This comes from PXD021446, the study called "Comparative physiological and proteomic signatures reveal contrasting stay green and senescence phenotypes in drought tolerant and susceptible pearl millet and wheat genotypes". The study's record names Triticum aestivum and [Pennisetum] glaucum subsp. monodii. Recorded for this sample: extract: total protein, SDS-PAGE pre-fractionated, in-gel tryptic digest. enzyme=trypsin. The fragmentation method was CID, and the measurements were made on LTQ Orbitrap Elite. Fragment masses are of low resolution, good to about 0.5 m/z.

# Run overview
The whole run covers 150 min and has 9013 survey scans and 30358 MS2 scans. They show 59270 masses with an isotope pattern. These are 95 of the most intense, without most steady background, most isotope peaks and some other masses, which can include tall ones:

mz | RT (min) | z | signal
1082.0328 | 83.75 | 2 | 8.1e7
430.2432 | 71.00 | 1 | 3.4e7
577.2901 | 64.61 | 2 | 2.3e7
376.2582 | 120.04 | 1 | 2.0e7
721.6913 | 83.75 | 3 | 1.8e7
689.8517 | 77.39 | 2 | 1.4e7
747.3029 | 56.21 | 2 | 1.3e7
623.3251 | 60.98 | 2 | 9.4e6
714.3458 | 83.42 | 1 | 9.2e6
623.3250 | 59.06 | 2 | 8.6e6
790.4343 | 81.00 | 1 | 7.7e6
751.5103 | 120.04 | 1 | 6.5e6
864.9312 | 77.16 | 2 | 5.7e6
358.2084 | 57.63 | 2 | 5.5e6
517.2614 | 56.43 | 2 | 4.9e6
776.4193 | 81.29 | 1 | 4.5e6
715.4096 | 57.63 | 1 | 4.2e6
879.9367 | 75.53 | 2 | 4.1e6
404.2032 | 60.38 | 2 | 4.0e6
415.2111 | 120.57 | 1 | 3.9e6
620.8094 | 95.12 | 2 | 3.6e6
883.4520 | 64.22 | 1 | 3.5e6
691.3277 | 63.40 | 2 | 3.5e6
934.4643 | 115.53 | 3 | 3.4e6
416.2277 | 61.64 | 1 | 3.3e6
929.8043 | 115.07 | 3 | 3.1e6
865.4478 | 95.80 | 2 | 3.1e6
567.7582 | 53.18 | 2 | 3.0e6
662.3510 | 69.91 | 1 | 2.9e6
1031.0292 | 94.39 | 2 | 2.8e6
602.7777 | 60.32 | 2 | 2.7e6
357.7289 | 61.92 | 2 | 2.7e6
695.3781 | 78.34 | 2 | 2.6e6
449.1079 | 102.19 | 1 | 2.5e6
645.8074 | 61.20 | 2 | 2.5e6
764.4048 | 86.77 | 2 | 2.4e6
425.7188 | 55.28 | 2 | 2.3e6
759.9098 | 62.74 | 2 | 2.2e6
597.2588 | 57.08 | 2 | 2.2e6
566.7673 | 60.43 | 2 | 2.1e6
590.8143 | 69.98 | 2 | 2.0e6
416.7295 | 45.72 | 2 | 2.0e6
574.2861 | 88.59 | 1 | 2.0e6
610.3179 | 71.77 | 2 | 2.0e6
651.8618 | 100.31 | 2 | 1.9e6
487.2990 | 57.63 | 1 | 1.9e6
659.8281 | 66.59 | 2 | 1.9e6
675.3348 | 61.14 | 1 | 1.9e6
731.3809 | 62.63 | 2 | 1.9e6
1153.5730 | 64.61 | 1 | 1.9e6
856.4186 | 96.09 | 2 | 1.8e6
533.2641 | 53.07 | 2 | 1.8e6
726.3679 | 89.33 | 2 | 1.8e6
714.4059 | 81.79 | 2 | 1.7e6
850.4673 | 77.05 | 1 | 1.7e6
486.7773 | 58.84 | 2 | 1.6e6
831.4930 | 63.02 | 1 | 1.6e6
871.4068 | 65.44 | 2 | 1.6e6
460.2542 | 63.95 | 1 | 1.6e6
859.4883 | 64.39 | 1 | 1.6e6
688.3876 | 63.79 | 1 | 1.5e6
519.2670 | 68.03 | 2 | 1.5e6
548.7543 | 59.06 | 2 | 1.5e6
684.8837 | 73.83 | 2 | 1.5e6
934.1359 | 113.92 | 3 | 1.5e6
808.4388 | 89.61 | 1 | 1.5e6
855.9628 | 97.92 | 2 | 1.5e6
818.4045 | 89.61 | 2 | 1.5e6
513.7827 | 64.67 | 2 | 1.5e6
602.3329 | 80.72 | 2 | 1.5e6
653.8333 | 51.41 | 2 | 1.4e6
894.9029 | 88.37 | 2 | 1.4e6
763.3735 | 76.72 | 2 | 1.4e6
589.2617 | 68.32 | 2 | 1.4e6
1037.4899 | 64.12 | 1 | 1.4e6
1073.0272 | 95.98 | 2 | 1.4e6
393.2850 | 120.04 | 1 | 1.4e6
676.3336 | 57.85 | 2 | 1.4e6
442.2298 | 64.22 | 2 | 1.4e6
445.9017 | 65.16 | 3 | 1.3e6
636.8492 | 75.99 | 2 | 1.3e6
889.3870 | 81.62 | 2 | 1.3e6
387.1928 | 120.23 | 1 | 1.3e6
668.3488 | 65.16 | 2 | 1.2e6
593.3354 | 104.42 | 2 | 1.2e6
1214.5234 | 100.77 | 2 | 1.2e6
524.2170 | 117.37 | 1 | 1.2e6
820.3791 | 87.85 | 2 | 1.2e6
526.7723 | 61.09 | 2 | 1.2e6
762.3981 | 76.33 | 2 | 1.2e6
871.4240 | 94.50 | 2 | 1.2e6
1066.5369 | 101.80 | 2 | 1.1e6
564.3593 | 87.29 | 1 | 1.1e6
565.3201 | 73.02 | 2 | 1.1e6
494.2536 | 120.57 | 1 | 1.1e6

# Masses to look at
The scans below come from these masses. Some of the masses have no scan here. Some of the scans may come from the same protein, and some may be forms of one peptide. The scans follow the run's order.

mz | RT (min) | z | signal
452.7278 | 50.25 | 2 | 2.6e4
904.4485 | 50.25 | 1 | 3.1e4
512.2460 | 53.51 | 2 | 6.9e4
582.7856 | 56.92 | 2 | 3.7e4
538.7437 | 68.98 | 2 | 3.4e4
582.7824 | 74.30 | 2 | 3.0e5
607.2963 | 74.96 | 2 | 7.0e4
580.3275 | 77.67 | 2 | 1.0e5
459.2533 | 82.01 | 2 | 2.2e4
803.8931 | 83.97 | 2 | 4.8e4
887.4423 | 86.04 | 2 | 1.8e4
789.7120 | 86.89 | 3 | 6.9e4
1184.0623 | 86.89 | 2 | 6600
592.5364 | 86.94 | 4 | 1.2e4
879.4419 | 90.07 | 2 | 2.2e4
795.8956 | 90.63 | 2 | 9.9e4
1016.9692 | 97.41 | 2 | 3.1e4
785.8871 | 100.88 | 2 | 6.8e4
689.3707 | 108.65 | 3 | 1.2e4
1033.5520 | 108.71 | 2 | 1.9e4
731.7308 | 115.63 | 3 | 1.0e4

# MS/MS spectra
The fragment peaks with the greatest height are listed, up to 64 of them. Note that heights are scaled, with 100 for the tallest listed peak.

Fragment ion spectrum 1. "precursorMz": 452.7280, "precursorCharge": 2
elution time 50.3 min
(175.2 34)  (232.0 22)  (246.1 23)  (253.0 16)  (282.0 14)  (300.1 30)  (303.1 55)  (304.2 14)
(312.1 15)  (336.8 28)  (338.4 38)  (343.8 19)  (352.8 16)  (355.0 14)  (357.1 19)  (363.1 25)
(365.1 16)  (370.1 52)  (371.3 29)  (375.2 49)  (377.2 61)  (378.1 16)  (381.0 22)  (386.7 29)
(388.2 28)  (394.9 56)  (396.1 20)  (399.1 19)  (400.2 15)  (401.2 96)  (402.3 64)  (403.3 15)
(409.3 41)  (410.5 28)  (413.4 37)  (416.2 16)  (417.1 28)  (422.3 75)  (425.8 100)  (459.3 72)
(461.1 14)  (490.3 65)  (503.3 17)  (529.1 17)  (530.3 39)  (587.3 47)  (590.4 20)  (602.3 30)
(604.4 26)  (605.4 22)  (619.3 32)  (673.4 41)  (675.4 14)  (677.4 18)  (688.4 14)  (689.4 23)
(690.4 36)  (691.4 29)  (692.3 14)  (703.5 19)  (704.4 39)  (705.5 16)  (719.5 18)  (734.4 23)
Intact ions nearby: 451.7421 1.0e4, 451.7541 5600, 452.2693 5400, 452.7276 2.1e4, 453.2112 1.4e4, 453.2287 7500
Shortlist:
* (ac)-SSTGAGVAGR - 99%
Fragment matches:
175.2 → y1
357.1 → b4-H2O
375.2 → b4
402.3 → y4
403.3 → y4 iso1
459.3 → y5
503.3 → b6
530.3 → y6
587.3 → y7
602.3 → b7
673.4 → b8
688.4 → y8

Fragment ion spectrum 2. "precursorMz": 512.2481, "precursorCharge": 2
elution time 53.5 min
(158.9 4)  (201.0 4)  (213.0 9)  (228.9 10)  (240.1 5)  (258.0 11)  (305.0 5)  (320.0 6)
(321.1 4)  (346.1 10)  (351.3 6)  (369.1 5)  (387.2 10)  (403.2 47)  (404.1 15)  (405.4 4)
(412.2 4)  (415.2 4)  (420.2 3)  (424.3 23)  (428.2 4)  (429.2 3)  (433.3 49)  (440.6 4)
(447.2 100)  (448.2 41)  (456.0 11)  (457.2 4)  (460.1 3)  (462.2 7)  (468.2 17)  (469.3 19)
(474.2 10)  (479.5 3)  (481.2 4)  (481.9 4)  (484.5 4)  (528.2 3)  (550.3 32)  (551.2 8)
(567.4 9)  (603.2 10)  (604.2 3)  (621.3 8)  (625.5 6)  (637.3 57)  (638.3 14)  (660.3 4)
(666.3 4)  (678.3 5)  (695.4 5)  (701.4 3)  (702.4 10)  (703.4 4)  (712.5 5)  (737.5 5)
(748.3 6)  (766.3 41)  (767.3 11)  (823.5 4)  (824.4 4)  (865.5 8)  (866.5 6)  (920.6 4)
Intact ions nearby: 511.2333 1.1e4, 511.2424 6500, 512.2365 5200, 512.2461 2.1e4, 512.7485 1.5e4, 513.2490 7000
Shortlist:
* SAVESFGGGGR - 99%
Fragment matches:
240.1 → b3-H2O
346.1 → y4
387.2 → b4
403.2 → y5
404.1 → y5 iso1
424.3 → y9-H2O²⁺
433.3 → y9²⁺
474.2 → b5
550.3 → y6
551.2 → y6 iso1
603.2 → b6-H2O
604.2 → b6-H2O iso1
621.3 → b6
637.3 → y7
638.3 → y7 iso1
660.3 → b7-H2O
678.3 → b7
748.3 → y8-H2O
766.3 → y8
767.3 → y8 iso1
865.5 → y9

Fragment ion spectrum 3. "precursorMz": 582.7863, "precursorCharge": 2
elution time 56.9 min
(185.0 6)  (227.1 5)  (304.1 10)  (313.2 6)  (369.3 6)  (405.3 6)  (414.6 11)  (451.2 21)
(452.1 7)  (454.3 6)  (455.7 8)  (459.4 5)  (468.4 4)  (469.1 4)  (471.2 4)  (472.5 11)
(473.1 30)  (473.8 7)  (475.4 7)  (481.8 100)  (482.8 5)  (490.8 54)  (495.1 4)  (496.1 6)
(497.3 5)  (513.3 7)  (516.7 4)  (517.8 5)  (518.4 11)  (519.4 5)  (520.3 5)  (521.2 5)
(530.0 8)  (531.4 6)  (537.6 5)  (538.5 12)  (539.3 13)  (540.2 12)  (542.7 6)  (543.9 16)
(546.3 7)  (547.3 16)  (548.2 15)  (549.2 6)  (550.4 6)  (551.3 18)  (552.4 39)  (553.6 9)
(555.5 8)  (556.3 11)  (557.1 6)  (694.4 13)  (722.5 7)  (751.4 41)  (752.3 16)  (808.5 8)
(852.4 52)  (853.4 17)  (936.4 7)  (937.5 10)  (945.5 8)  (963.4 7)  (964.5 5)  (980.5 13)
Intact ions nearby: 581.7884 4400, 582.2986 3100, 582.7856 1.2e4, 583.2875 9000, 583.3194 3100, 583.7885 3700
Shortlist:
* ALQTGNEFER - 95%
Fragment matches:
185.0 → b2
304.1 → y2
313.2 → b3
451.2 → y3
452.1 → y3 iso1
454.3 → b5-NH3
471.2 → b5
481.8 → y8-H2O²⁺
490.8 → y8²⁺
538.5 → y9-H2O²⁺
547.3 → y9²⁺
694.4 → y5
751.4 → y6
752.3 → y6 iso1
852.4 → y7
853.4 → y7 iso1
963.4 → y8-NH3
964.5 → y8-NH3 iso1
980.5 → y8

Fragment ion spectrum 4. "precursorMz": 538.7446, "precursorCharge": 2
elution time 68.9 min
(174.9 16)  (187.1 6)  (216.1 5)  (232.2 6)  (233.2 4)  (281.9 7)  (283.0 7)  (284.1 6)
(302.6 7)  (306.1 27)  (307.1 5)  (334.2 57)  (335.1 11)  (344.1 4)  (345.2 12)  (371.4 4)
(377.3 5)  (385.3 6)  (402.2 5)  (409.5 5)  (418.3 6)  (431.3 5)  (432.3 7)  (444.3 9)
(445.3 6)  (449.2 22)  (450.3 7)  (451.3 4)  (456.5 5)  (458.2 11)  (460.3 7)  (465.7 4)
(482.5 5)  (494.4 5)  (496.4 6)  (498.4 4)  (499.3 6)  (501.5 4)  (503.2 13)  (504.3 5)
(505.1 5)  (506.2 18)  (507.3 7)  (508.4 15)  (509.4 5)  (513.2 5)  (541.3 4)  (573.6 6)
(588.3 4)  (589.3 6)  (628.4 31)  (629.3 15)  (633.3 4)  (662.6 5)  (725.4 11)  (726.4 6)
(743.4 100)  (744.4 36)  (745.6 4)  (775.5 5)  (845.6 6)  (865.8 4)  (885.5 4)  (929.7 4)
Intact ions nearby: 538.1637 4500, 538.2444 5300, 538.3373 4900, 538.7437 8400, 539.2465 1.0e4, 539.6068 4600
Shortlist:
* FWDSPPDGR - 99%
Fragment matches:
232.2 → y2
306.1 → a2
334.2 → b2
431.3 → b3-H2O
444.3 → y4
449.2 → b3
450.3 → b3 iso1
508.4 → a4
541.3 → y5
628.4 → y6
629.3 → y6 iso1
633.3 → b5
725.4 → y7-H2O
743.4 → y7
744.4 → y7 iso1

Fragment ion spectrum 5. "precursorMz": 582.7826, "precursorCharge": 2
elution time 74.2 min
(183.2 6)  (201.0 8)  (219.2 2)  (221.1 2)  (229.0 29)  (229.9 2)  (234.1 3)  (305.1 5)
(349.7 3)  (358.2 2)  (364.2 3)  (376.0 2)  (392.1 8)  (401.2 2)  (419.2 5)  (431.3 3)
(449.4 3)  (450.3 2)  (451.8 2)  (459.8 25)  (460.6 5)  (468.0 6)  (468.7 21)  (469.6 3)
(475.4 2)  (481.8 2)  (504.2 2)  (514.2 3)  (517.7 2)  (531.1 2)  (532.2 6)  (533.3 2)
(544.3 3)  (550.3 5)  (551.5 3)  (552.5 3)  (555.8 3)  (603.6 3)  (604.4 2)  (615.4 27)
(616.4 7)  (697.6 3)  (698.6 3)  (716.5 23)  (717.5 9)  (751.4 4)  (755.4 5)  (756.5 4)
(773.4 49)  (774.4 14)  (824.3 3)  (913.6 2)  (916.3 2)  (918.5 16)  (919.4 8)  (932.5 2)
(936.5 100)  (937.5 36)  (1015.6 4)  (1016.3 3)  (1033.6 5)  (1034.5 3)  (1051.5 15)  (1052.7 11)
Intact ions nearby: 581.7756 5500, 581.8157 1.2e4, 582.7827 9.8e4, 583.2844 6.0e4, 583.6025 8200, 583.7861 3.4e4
Shortlist:
* IDYGTFYASK - 99%
Fragment matches:
201.0 → a2
229.0 → b2
234.1 → y2
305.1 → y3
364.2 → a3
392.1 → b3
431.3 → b4-H2O
449.4 → b4
459.8 → y8-H2O²⁺
468.7 → y8²⁺
532.2 → b5-H2O
533.3 → b5-H2O iso1
550.3 → b5
615.4 → y5
616.4 → y5 iso1
716.5 → y6
717.5 → y6 iso1
755.4 → y7-H2O
773.4 → y7
774.4 → y7 iso1
918.5 → y8-H2O
936.5 → y8
937.5 → y8 iso1
1033.6 → y9-H2O
1051.5 → y9

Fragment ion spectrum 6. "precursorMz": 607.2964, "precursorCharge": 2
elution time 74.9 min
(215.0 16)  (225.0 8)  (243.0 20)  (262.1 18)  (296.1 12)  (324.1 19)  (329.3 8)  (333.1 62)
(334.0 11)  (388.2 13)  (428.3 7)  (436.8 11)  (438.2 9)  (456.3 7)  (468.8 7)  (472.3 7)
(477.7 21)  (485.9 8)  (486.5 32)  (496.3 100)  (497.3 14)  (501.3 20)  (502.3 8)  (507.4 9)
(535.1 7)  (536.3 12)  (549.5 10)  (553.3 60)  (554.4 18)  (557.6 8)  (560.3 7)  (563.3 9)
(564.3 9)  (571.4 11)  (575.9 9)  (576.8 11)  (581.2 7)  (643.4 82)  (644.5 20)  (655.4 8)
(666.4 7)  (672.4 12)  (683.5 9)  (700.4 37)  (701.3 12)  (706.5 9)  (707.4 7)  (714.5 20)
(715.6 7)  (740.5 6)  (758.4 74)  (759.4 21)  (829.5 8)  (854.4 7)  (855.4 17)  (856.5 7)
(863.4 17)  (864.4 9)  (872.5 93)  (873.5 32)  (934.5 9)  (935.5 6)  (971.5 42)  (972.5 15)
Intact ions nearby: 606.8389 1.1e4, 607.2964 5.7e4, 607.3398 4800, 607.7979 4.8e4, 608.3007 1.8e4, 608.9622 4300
Shortlist:
* ELVNDFYASR - 99%
Fragment matches:
262.1 → y2
333.1 → y3
428.3 → a4
436.8 → y7²⁺
438.2 → b4-H2O
456.3 → b4
486.5 → y8²⁺
496.3 → y4
497.3 → y4 iso1
553.3 → b5-H2O
554.4 → b5-H2O iso1
571.4 → b5
643.4 → y5
644.5 → y5 iso1
700.4 → b6-H2O
740.5 → y6-H2O
758.4 → y6
759.4 → y6 iso1
854.4 → y7-H2O
855.4 → y7-NH3
856.5 → y7-NH3 iso1
863.4 → b7-H2O
872.5 → y7
873.5 → y7 iso1
934.5 → b8-H2O
971.5 → y8
972.5 → y8 iso1

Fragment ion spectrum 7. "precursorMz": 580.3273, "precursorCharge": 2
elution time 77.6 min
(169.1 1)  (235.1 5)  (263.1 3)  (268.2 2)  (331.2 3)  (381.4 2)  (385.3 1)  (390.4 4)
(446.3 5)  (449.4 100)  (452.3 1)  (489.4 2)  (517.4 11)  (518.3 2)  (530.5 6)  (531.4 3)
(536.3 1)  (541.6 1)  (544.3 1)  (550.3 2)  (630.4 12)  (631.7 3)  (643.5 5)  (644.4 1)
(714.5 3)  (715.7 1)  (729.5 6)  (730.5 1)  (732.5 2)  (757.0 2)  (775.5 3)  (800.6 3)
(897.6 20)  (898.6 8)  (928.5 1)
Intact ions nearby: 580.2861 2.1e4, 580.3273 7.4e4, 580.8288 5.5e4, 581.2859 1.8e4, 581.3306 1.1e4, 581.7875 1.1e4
Shortlist:
* VYPAVLADVGR - 99%
Fragment matches:
235.1 → a2
263.1 → b2
331.2 → y3
446.3 → y4
449.4 → y9²⁺
517.4 → y5
518.3 → y5 iso1
530.5 → b5
531.4 → b5 iso1
630.4 → y6
643.5 → b6
644.4 → b6 iso1
714.5 → b7
715.7 → b7 iso1
729.5 → y7
730.5 → y7 iso1
800.6 → y8
897.6 → y9
898.6 → y9 iso1

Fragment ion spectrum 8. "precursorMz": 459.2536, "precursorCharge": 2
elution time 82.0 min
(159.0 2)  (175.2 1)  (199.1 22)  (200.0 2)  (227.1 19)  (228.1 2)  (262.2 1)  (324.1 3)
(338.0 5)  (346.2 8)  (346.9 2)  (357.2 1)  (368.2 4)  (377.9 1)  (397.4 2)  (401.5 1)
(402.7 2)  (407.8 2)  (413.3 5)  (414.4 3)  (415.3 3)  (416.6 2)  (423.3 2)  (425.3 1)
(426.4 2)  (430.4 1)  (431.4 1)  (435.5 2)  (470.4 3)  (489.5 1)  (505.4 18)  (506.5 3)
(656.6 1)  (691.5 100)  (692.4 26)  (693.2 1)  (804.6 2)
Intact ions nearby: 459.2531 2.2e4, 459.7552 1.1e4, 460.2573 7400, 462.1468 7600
Shortlist:
* IIWGWSR - 99%
Fragment matches:
175.2 → y1
227.1 → b2
262.2 → y2
346.2 → y5²⁺
413.3 → b3
470.4 → b4
505.4 → y4
506.5 → y4 iso1
691.5 → y5
692.4 → y5 iso1
804.6 → y6

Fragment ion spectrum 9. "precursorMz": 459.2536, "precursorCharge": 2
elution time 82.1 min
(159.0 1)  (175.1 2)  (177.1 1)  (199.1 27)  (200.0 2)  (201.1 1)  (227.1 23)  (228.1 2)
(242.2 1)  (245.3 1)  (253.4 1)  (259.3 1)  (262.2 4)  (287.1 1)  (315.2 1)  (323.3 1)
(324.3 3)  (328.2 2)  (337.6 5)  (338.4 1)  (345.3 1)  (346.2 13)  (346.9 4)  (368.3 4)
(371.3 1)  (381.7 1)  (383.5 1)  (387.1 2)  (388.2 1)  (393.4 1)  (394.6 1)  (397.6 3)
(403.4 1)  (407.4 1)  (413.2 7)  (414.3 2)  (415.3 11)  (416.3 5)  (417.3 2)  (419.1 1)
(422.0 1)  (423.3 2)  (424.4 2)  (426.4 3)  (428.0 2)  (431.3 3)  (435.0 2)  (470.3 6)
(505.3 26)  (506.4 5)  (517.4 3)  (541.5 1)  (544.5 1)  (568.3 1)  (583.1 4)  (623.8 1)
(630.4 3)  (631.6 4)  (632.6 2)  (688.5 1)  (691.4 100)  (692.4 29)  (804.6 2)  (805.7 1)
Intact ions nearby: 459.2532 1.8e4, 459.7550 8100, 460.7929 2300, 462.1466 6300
Same precursor as scan 8 and at about the same time. Recurring here: that scan's b2, b3, b4, y2, y4, y5 and y5²⁺.
Shortlist:
* IIWGWSR - 95%
Fragment matches:
199.1 → a2
227.1 → b2
262.2 → y2
346.2 → y5²⁺
413.2 → b3
414.3 → b3 iso1
431.3 → y3-NH3
470.3 → b4
505.3 → y4
506.4 → y4 iso1
691.4 → y5
692.4 → y5 iso1

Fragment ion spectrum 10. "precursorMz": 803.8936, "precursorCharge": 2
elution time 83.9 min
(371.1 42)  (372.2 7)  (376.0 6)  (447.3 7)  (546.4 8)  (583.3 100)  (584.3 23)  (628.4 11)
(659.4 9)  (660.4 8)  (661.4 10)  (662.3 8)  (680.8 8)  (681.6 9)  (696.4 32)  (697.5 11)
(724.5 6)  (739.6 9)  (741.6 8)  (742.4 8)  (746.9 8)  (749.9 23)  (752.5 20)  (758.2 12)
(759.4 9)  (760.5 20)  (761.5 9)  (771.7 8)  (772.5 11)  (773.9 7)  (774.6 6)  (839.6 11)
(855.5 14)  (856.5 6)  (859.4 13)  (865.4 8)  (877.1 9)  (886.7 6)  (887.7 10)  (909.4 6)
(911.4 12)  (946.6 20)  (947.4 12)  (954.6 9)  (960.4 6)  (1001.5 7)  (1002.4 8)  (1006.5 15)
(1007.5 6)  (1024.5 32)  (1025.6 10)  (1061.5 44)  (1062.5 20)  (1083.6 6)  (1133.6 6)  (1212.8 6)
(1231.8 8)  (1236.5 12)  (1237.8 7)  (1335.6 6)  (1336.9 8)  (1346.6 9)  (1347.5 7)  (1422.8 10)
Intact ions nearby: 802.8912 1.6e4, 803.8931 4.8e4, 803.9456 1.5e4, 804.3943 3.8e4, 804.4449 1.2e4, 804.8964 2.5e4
Shortlist:
* LM(ox)DAVDSYIPDPVR - 99%
Fragment matches:
371.1 → y3
372.2 → y3 iso1
376.0 → b3
447.3 → b4
546.4 → b5
583.3 → y5
584.3 → y5 iso1
661.4 → b6
696.4 → y6
697.5 → y6 iso1
859.4 → y7
911.4 → b8
946.6 → y8
947.4 → y8 iso1
1006.5 → b9-H2O
1007.5 → b9-H2O iso1
1024.5 → b9
1025.6 → b9 iso1
1061.5 → y9
1062.5 → y9 iso1
1236.5 → b11
1346.6 → y12
1347.5 → y12 iso1

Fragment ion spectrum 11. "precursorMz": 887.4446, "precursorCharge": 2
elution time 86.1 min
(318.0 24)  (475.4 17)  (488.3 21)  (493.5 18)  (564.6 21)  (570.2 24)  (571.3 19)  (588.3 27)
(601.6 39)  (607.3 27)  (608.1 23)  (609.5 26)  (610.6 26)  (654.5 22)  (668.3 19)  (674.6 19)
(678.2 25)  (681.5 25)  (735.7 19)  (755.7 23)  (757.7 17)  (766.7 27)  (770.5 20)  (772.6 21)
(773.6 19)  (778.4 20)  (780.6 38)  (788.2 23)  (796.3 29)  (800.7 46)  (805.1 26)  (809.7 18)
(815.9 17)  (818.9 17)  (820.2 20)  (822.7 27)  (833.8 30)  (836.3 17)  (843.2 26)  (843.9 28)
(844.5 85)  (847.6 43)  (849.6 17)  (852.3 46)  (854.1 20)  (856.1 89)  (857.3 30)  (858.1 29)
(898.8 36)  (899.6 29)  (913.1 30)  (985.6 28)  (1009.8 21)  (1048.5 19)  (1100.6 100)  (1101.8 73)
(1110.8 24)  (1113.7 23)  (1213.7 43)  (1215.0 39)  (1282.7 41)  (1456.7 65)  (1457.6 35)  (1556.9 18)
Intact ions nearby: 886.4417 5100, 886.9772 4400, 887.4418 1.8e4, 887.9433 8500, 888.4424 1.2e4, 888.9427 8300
Shortlist:
* M(ox)AVGGELN(deam)GYSAALLYK - 95%
Fragment matches:
318.0 → b3
493.5 → y9²⁺
607.3 → y5 or y11²⁺
778.4 → y15²⁺
805.1 → y16-H2O²⁺
985.6 → y9
1100.6 → y10
1213.7 → y11
1456.7 → y14
1457.6 → y14 iso1

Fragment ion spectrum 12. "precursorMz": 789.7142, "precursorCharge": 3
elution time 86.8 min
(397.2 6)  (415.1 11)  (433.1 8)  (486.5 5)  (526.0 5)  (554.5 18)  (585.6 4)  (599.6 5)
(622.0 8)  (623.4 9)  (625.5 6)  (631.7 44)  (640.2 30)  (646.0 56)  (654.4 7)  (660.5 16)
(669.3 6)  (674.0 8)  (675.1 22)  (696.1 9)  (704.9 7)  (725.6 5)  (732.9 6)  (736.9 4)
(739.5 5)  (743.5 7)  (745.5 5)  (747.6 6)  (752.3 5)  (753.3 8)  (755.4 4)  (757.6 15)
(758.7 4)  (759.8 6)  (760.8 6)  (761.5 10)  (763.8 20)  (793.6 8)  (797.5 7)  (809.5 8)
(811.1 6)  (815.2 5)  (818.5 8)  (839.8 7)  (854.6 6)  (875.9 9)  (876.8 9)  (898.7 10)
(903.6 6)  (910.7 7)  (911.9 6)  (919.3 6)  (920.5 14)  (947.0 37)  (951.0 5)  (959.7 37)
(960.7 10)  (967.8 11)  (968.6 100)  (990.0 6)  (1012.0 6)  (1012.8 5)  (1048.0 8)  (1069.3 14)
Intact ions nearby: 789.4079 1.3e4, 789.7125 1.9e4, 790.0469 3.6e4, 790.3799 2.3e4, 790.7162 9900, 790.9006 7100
Shortlist:
* ETDSPSDDLEK(carb)GWAGLHTIPR - 90%
Fragment matches:
415.1 → b4-H2O
433.1 → b4
554.5 → y10²⁺
623.4 → y5
640.2 → y11²⁺
646.0 → y17³⁺
675.1 → y18³⁺
793.6 → y7
809.5 → y14-H2O²⁺
818.5 → y14²⁺
875.9 → y15²⁺
1069.3 → y19²⁺

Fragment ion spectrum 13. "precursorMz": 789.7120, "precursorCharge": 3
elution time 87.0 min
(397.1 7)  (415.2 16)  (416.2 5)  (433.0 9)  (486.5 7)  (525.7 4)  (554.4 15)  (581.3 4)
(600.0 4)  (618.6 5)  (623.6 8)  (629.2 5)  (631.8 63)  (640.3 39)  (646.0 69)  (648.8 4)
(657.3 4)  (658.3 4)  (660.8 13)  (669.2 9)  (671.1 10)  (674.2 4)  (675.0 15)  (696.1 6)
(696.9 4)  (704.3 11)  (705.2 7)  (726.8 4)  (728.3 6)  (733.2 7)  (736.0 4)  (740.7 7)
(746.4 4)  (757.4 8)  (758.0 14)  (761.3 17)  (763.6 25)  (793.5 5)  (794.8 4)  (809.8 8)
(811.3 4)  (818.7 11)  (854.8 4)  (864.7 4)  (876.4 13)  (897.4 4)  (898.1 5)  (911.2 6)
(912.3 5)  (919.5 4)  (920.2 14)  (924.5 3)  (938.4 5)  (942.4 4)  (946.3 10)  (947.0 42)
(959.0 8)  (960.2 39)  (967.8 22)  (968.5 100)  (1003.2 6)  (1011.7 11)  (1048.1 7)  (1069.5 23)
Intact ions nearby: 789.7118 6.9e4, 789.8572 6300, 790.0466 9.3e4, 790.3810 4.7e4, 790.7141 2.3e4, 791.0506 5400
The same precursor as scan 12 and at about the same time. Shared peaks include that scan's y7, y10²⁺, y11²⁺, y14²⁺, y17³⁺, y18³⁺ and y19²⁺.
Shortlist:
* ETDSPSDDLEK(carb)GWAGLHTIPR - 85%
Fragment matches:
415.2 → b4-H2O
416.2 → b4-H2O iso1
433.0 → y8²⁺ or b4
554.4 → y10²⁺
640.3 → y11²⁺
646.0 → y17³⁺
675.0 → y18³⁺
704.3 → y12²⁺ or a7
761.3 → y13²⁺
793.5 → y7
818.7 → y14²⁺
876.4 → y15²⁺
919.5 → y16²⁺
942.4 → b9-H2O
960.2 → b9
968.5 → y17²⁺
1011.7 → y18²⁺
1069.5 → y19²⁺

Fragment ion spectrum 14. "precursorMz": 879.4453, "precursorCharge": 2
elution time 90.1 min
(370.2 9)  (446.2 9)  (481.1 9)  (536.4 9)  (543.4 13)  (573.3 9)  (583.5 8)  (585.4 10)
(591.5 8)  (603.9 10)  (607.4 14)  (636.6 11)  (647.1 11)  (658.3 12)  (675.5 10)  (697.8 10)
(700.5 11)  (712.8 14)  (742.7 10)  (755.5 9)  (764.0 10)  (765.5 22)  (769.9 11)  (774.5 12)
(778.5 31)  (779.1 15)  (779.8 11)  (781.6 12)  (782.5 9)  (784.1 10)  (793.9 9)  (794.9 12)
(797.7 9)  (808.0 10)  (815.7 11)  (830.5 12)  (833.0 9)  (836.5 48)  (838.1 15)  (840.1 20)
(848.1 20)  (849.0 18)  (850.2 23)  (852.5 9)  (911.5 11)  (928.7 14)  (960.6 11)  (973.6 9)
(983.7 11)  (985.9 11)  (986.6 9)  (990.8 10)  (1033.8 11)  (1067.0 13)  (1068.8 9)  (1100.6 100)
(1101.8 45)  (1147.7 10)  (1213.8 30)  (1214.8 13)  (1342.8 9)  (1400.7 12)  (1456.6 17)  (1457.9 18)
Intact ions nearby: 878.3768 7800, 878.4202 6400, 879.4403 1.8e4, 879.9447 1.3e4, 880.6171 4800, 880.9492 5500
Compared with scan 11, the neutral mass is about 16.00 Da lighter. The peaks in common include scan 11's y10, y11 and y15²⁺.
Shortlist:
* MAVGGELN(deam)GYSAALLYK - 90%
Fragment matches:
536.4 → y4
607.4 → y5
658.3 → b7
700.5 → y13²⁺
765.5 → y7
778.5 → y15²⁺
830.5 → b9
911.5 → y8-NH3
928.7 → y8
1100.6 → y10
1101.8 → y10 iso1
1213.8 → y11
1214.8 → y11 iso1
1342.8 → y12

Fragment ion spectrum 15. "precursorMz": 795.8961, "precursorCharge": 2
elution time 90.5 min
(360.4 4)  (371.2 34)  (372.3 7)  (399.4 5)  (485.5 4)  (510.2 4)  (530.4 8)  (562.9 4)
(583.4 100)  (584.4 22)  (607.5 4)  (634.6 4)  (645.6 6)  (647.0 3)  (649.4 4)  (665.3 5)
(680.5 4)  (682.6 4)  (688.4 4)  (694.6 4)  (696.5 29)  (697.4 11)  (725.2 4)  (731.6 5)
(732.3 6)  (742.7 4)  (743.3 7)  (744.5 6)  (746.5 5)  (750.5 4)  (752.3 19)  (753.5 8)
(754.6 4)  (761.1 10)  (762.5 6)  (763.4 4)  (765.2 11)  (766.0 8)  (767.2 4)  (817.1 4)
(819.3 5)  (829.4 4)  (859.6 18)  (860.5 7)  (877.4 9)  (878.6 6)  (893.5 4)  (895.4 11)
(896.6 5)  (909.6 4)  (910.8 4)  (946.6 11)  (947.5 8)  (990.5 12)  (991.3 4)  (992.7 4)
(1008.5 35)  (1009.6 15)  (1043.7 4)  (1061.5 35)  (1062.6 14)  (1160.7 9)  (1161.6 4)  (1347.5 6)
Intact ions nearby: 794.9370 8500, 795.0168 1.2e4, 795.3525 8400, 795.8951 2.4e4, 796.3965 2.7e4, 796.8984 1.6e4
Relative to scan 10, this peptide measures about 15.99 Da lighter. The peaks in common include that scan's y3, y5, y6, y7, y8 and y9. Moved by the same mass: that scan's b5 to 530.4, b8 to 895.4, b9 to 1008.5.
Shortlist:
* LMDAVDSYIPDPVR - 99%
Fragment matches:
371.2 → y3
372.3 → y3 iso1
530.4 → b5
583.4 → y5
584.4 → y5 iso1
696.5 → y6
697.4 → y6 iso1
732.3 → b7
859.6 → y7
860.5 → y7 iso1
877.4 → b8-H2O
878.6 → b8-H2O iso1
895.4 → b8
946.6 → y8
947.5 → y8 iso1
990.5 → b9-H2O
1008.5 → b9
1009.6 → b9 iso1
1061.5 → y9
1062.6 → y9 iso1
1160.7 → y10
1161.6 → y10 iso1

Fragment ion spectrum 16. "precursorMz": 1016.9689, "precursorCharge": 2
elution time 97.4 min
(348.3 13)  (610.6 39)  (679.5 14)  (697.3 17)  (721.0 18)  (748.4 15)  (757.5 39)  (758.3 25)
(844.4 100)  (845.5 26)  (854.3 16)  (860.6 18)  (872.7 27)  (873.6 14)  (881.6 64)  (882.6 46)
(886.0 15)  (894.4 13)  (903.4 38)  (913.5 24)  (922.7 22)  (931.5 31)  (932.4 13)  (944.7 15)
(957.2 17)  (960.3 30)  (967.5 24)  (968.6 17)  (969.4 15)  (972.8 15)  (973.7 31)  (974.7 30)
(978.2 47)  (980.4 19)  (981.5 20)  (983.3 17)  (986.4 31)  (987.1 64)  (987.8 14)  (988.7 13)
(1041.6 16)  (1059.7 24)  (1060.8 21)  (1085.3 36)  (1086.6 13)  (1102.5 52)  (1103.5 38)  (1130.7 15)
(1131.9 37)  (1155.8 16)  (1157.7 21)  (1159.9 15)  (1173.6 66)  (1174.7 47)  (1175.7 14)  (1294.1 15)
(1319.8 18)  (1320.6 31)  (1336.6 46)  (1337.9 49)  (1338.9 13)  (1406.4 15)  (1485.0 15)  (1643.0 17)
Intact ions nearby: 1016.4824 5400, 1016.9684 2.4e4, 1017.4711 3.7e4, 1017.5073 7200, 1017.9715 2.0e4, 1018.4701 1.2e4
Against scan 5, this peptide measures about 868.37 Da heavier. Shifted by that mass, divided by the ion's charge: that scan's y2 to 1102.5 (y9 here), y3 to 1173.6 (y10 here), y8²⁺ to 903.4 (y15²⁺ here).
Shortlist:
* IDYGTFYASK(carb)SFFDSNK - 85%
Fragment matches:
348.3 → y3
610.6 → y5
679.5 → b6-H2O
697.3 → b6
757.5 → y6
844.4 → y7
845.5 → y7 iso1
860.6 → b7
903.4 → y15²⁺
913.5 → b8-H2O
931.5 → b8
932.4 → b8 iso1
1102.5 → y9
1103.5 → y9 iso1
1173.6 → y10
1174.7 → y10 iso1
1336.6 → y11

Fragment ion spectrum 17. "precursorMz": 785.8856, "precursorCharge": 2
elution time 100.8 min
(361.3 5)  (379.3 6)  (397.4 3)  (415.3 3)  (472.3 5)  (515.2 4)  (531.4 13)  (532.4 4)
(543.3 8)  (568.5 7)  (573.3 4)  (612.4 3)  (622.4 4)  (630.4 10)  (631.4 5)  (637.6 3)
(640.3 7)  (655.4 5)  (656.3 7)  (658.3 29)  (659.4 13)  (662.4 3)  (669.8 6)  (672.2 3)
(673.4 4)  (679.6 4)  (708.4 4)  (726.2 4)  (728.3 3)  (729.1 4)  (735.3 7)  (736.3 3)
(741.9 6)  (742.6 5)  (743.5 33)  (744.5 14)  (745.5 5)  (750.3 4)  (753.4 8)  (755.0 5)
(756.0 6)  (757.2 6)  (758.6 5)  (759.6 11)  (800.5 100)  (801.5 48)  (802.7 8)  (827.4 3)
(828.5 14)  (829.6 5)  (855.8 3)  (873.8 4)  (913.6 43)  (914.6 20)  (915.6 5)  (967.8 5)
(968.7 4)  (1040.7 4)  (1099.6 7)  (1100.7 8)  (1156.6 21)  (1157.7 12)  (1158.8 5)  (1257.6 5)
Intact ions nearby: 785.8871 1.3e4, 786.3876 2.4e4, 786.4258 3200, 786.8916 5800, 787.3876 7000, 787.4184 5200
Shortlist:
* DPTTGWIGPDGLWR - 99%
Fragment matches:
361.3 → y2
397.4 → b4-H2O
415.3 → b4
472.3 → b5
531.4 → y4
532.4 → y4 iso1
630.4 → a6
640.3 → b6-H2O
658.3 → b6
659.4 → b6 iso1
743.5 → y6
744.5 → y6 iso1
753.4 → b7-H2O
800.5 → y7
801.5 → y7 iso1
828.5 → b8
829.6 → b8 iso1
913.6 → y8
914.6 → y8 iso1
1099.6 → y9
1156.6 → y10
1157.7 → y10 iso1
1257.6 → y11

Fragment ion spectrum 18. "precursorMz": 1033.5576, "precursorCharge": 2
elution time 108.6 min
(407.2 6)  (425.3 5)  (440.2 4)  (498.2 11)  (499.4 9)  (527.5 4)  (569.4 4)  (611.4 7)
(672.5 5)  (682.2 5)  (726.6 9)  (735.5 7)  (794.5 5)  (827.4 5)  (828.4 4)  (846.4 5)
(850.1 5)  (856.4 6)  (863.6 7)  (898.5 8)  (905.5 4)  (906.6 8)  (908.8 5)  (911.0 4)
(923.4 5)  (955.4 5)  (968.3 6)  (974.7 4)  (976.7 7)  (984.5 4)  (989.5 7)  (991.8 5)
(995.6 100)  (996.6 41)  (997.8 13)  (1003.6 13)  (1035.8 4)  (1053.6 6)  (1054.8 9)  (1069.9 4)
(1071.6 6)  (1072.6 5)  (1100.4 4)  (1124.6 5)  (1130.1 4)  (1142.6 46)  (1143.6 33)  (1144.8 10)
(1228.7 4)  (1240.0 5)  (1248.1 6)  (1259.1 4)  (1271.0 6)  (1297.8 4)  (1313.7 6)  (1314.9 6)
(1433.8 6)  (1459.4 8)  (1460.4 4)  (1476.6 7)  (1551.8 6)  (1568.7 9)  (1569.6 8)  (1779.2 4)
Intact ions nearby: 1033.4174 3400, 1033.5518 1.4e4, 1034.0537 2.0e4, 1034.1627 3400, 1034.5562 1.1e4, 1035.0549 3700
Shortlist:
* ELLSFYK(carb)FPGDDIPIIR - 90%
Fragment matches:
425.3 → b4-H2O
498.2 → y4 or y9²⁺
611.4 → y5
726.6 → y6
735.5 → b6-H2O
898.5 → y8
906.6 → b7-H2O
995.6 → y9
996.6 → y9 iso1
1053.6 → b8-H2O
1071.6 → b8
1124.6 → y10-H2O
1142.6 → y10
1143.6 → y10 iso1
1313.7 → y11
1551.8 → b13-NH3
1568.7 → b13
1569.6 → b13 iso1

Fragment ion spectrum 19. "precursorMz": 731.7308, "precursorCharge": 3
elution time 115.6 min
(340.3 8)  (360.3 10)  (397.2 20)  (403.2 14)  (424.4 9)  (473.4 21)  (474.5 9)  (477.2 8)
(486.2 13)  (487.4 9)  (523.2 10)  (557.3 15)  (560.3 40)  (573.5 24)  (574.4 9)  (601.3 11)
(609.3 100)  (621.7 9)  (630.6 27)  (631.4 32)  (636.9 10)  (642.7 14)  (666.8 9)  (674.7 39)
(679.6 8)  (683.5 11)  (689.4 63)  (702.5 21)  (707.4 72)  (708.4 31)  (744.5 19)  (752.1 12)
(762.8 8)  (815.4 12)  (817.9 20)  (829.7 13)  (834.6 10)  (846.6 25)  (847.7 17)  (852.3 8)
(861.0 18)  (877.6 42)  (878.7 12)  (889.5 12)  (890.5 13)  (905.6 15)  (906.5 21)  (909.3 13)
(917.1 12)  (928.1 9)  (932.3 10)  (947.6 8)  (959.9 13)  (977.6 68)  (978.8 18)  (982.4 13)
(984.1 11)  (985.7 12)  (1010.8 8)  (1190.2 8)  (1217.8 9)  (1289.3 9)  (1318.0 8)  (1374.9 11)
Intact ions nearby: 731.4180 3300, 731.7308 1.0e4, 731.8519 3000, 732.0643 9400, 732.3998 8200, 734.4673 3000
Shortlist:
* VLDK(carb)SFLMPIEGIFSIQGR - 35%
Fragment matches:
360.3 → y3
473.4 → y4
474.5 → y4 iso1
560.3 → y5 or y10²⁺
609.3 → y11²⁺
674.7 → y12²⁺
707.4 → y6
708.4 → y6 iso1
817.9 → b14²⁺
846.6 → b7
847.7 → b7 iso1
861.0 → b15²⁺
877.6 → y8
878.7 → y8 iso1
977.6 → b8
978.8 → b8 iso1

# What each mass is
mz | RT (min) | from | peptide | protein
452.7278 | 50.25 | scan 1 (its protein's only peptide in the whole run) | (ac)-SSTGAGVAGR | Histone H2A (A0A3B6IP09) (rests on one peptide)
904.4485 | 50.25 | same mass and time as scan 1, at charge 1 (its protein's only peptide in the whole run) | (ac)-SSTGAGVAGR | Histone H2A (A0A3B6IP09) (rests on one peptide)
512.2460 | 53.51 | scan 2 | SAVESFGGGGR | 1-FEHw1 (or a close relative)
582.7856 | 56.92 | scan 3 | ALQTGNEFER | PCI domain-containing protein (A0A9R1GZK9)
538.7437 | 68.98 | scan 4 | FWDSPPDGR | Uncharacterized protein (A0A3B6EHB2)
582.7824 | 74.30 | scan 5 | IDYGTFYASK | 1-FEHw1 (or a close relative)
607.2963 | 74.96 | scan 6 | ELVNDFYASR | PCI domain-containing protein (A0A9R1GZK9)
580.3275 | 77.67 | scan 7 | VYPAVLADVGR | 1-FEHw1 (or a close relative)
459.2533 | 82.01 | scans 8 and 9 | IIWGWSR | 1-FEHw1 (or a close relative)
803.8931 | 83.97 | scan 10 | LM(ox)DAVDSYIPDPVR | Elongation factor Tu (A0A3B6LY97)
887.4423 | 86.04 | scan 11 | M(ox)AVGGELN(deam)GYSAALLYK | 1-FEHw1 (or a close relative)
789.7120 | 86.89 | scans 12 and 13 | ETDSPSDDLEK(carb)GWAGLHTIPR | 1-FEHw1 (or a close relative)
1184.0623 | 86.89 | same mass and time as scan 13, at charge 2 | ETDSPSDDLEK(carb)GWAGLHTIPR | 1-FEHw1 (or a close relative)
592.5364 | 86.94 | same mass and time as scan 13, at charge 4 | ETDSPSDDLEK(carb)GWAGLHTIPR | 1-FEHw1 (or a close relative)
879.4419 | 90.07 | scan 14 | MAVGGELN(deam)GYSAALLYK | 1-FEHw1 (or a close relative)
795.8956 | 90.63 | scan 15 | LMDAVDSYIPDPVR | Elongation factor Tu (A0A3B6LY97)
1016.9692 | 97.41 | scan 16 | IDYGTFYASK(carb)SFFDSNK | 1-FEHw1 (or a close relative)
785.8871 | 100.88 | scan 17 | DPTTGWIGPDGLWR | 1-FEHw1 (or a close relative)
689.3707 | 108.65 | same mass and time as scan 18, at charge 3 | ELLSFYK(carb)FPGDDIPIIR | Elongation factor Tu (A0A3B6LY97)
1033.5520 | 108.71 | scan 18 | ELLSFYK(carb)FPGDDIPIIR | Elongation factor Tu (A0A3B6LY97)
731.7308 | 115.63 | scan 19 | VLDK(carb)SFLMPIEGIFSIQGR (only a guess) | Elongation factor Tu (A0A3B6LY97), if the peptide is right

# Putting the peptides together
- Scans 2, 5, 7, 8, 9, 11, 12, 13, 14, 16 and 17: 8 peptides of Fructan 1-exohydrolase w1 (1-FEHw1, Q84PN8, Triticum aestivum). These scans cover residues 201-231, 321-337, 341-368, 533-543 and 550-560 of its 597 residues. Each could also come from a close relative.
- Scans 3 and 6: 2 peptides of PCI domain-containing protein (CFC21_063553, A0A9R1GZK9, Triticum aestivum). These scans cover residues 297-306 and 408-417 of its 446 residues.
- Scans 10, 15 and 18: 2 peptides of Elongation factor Tu (LOC123114345, A0A3B6LY97, Triticum aestivum). These scans cover residues 210-226 and 248-261 of its 452 residues. Scan 19 may belong here too.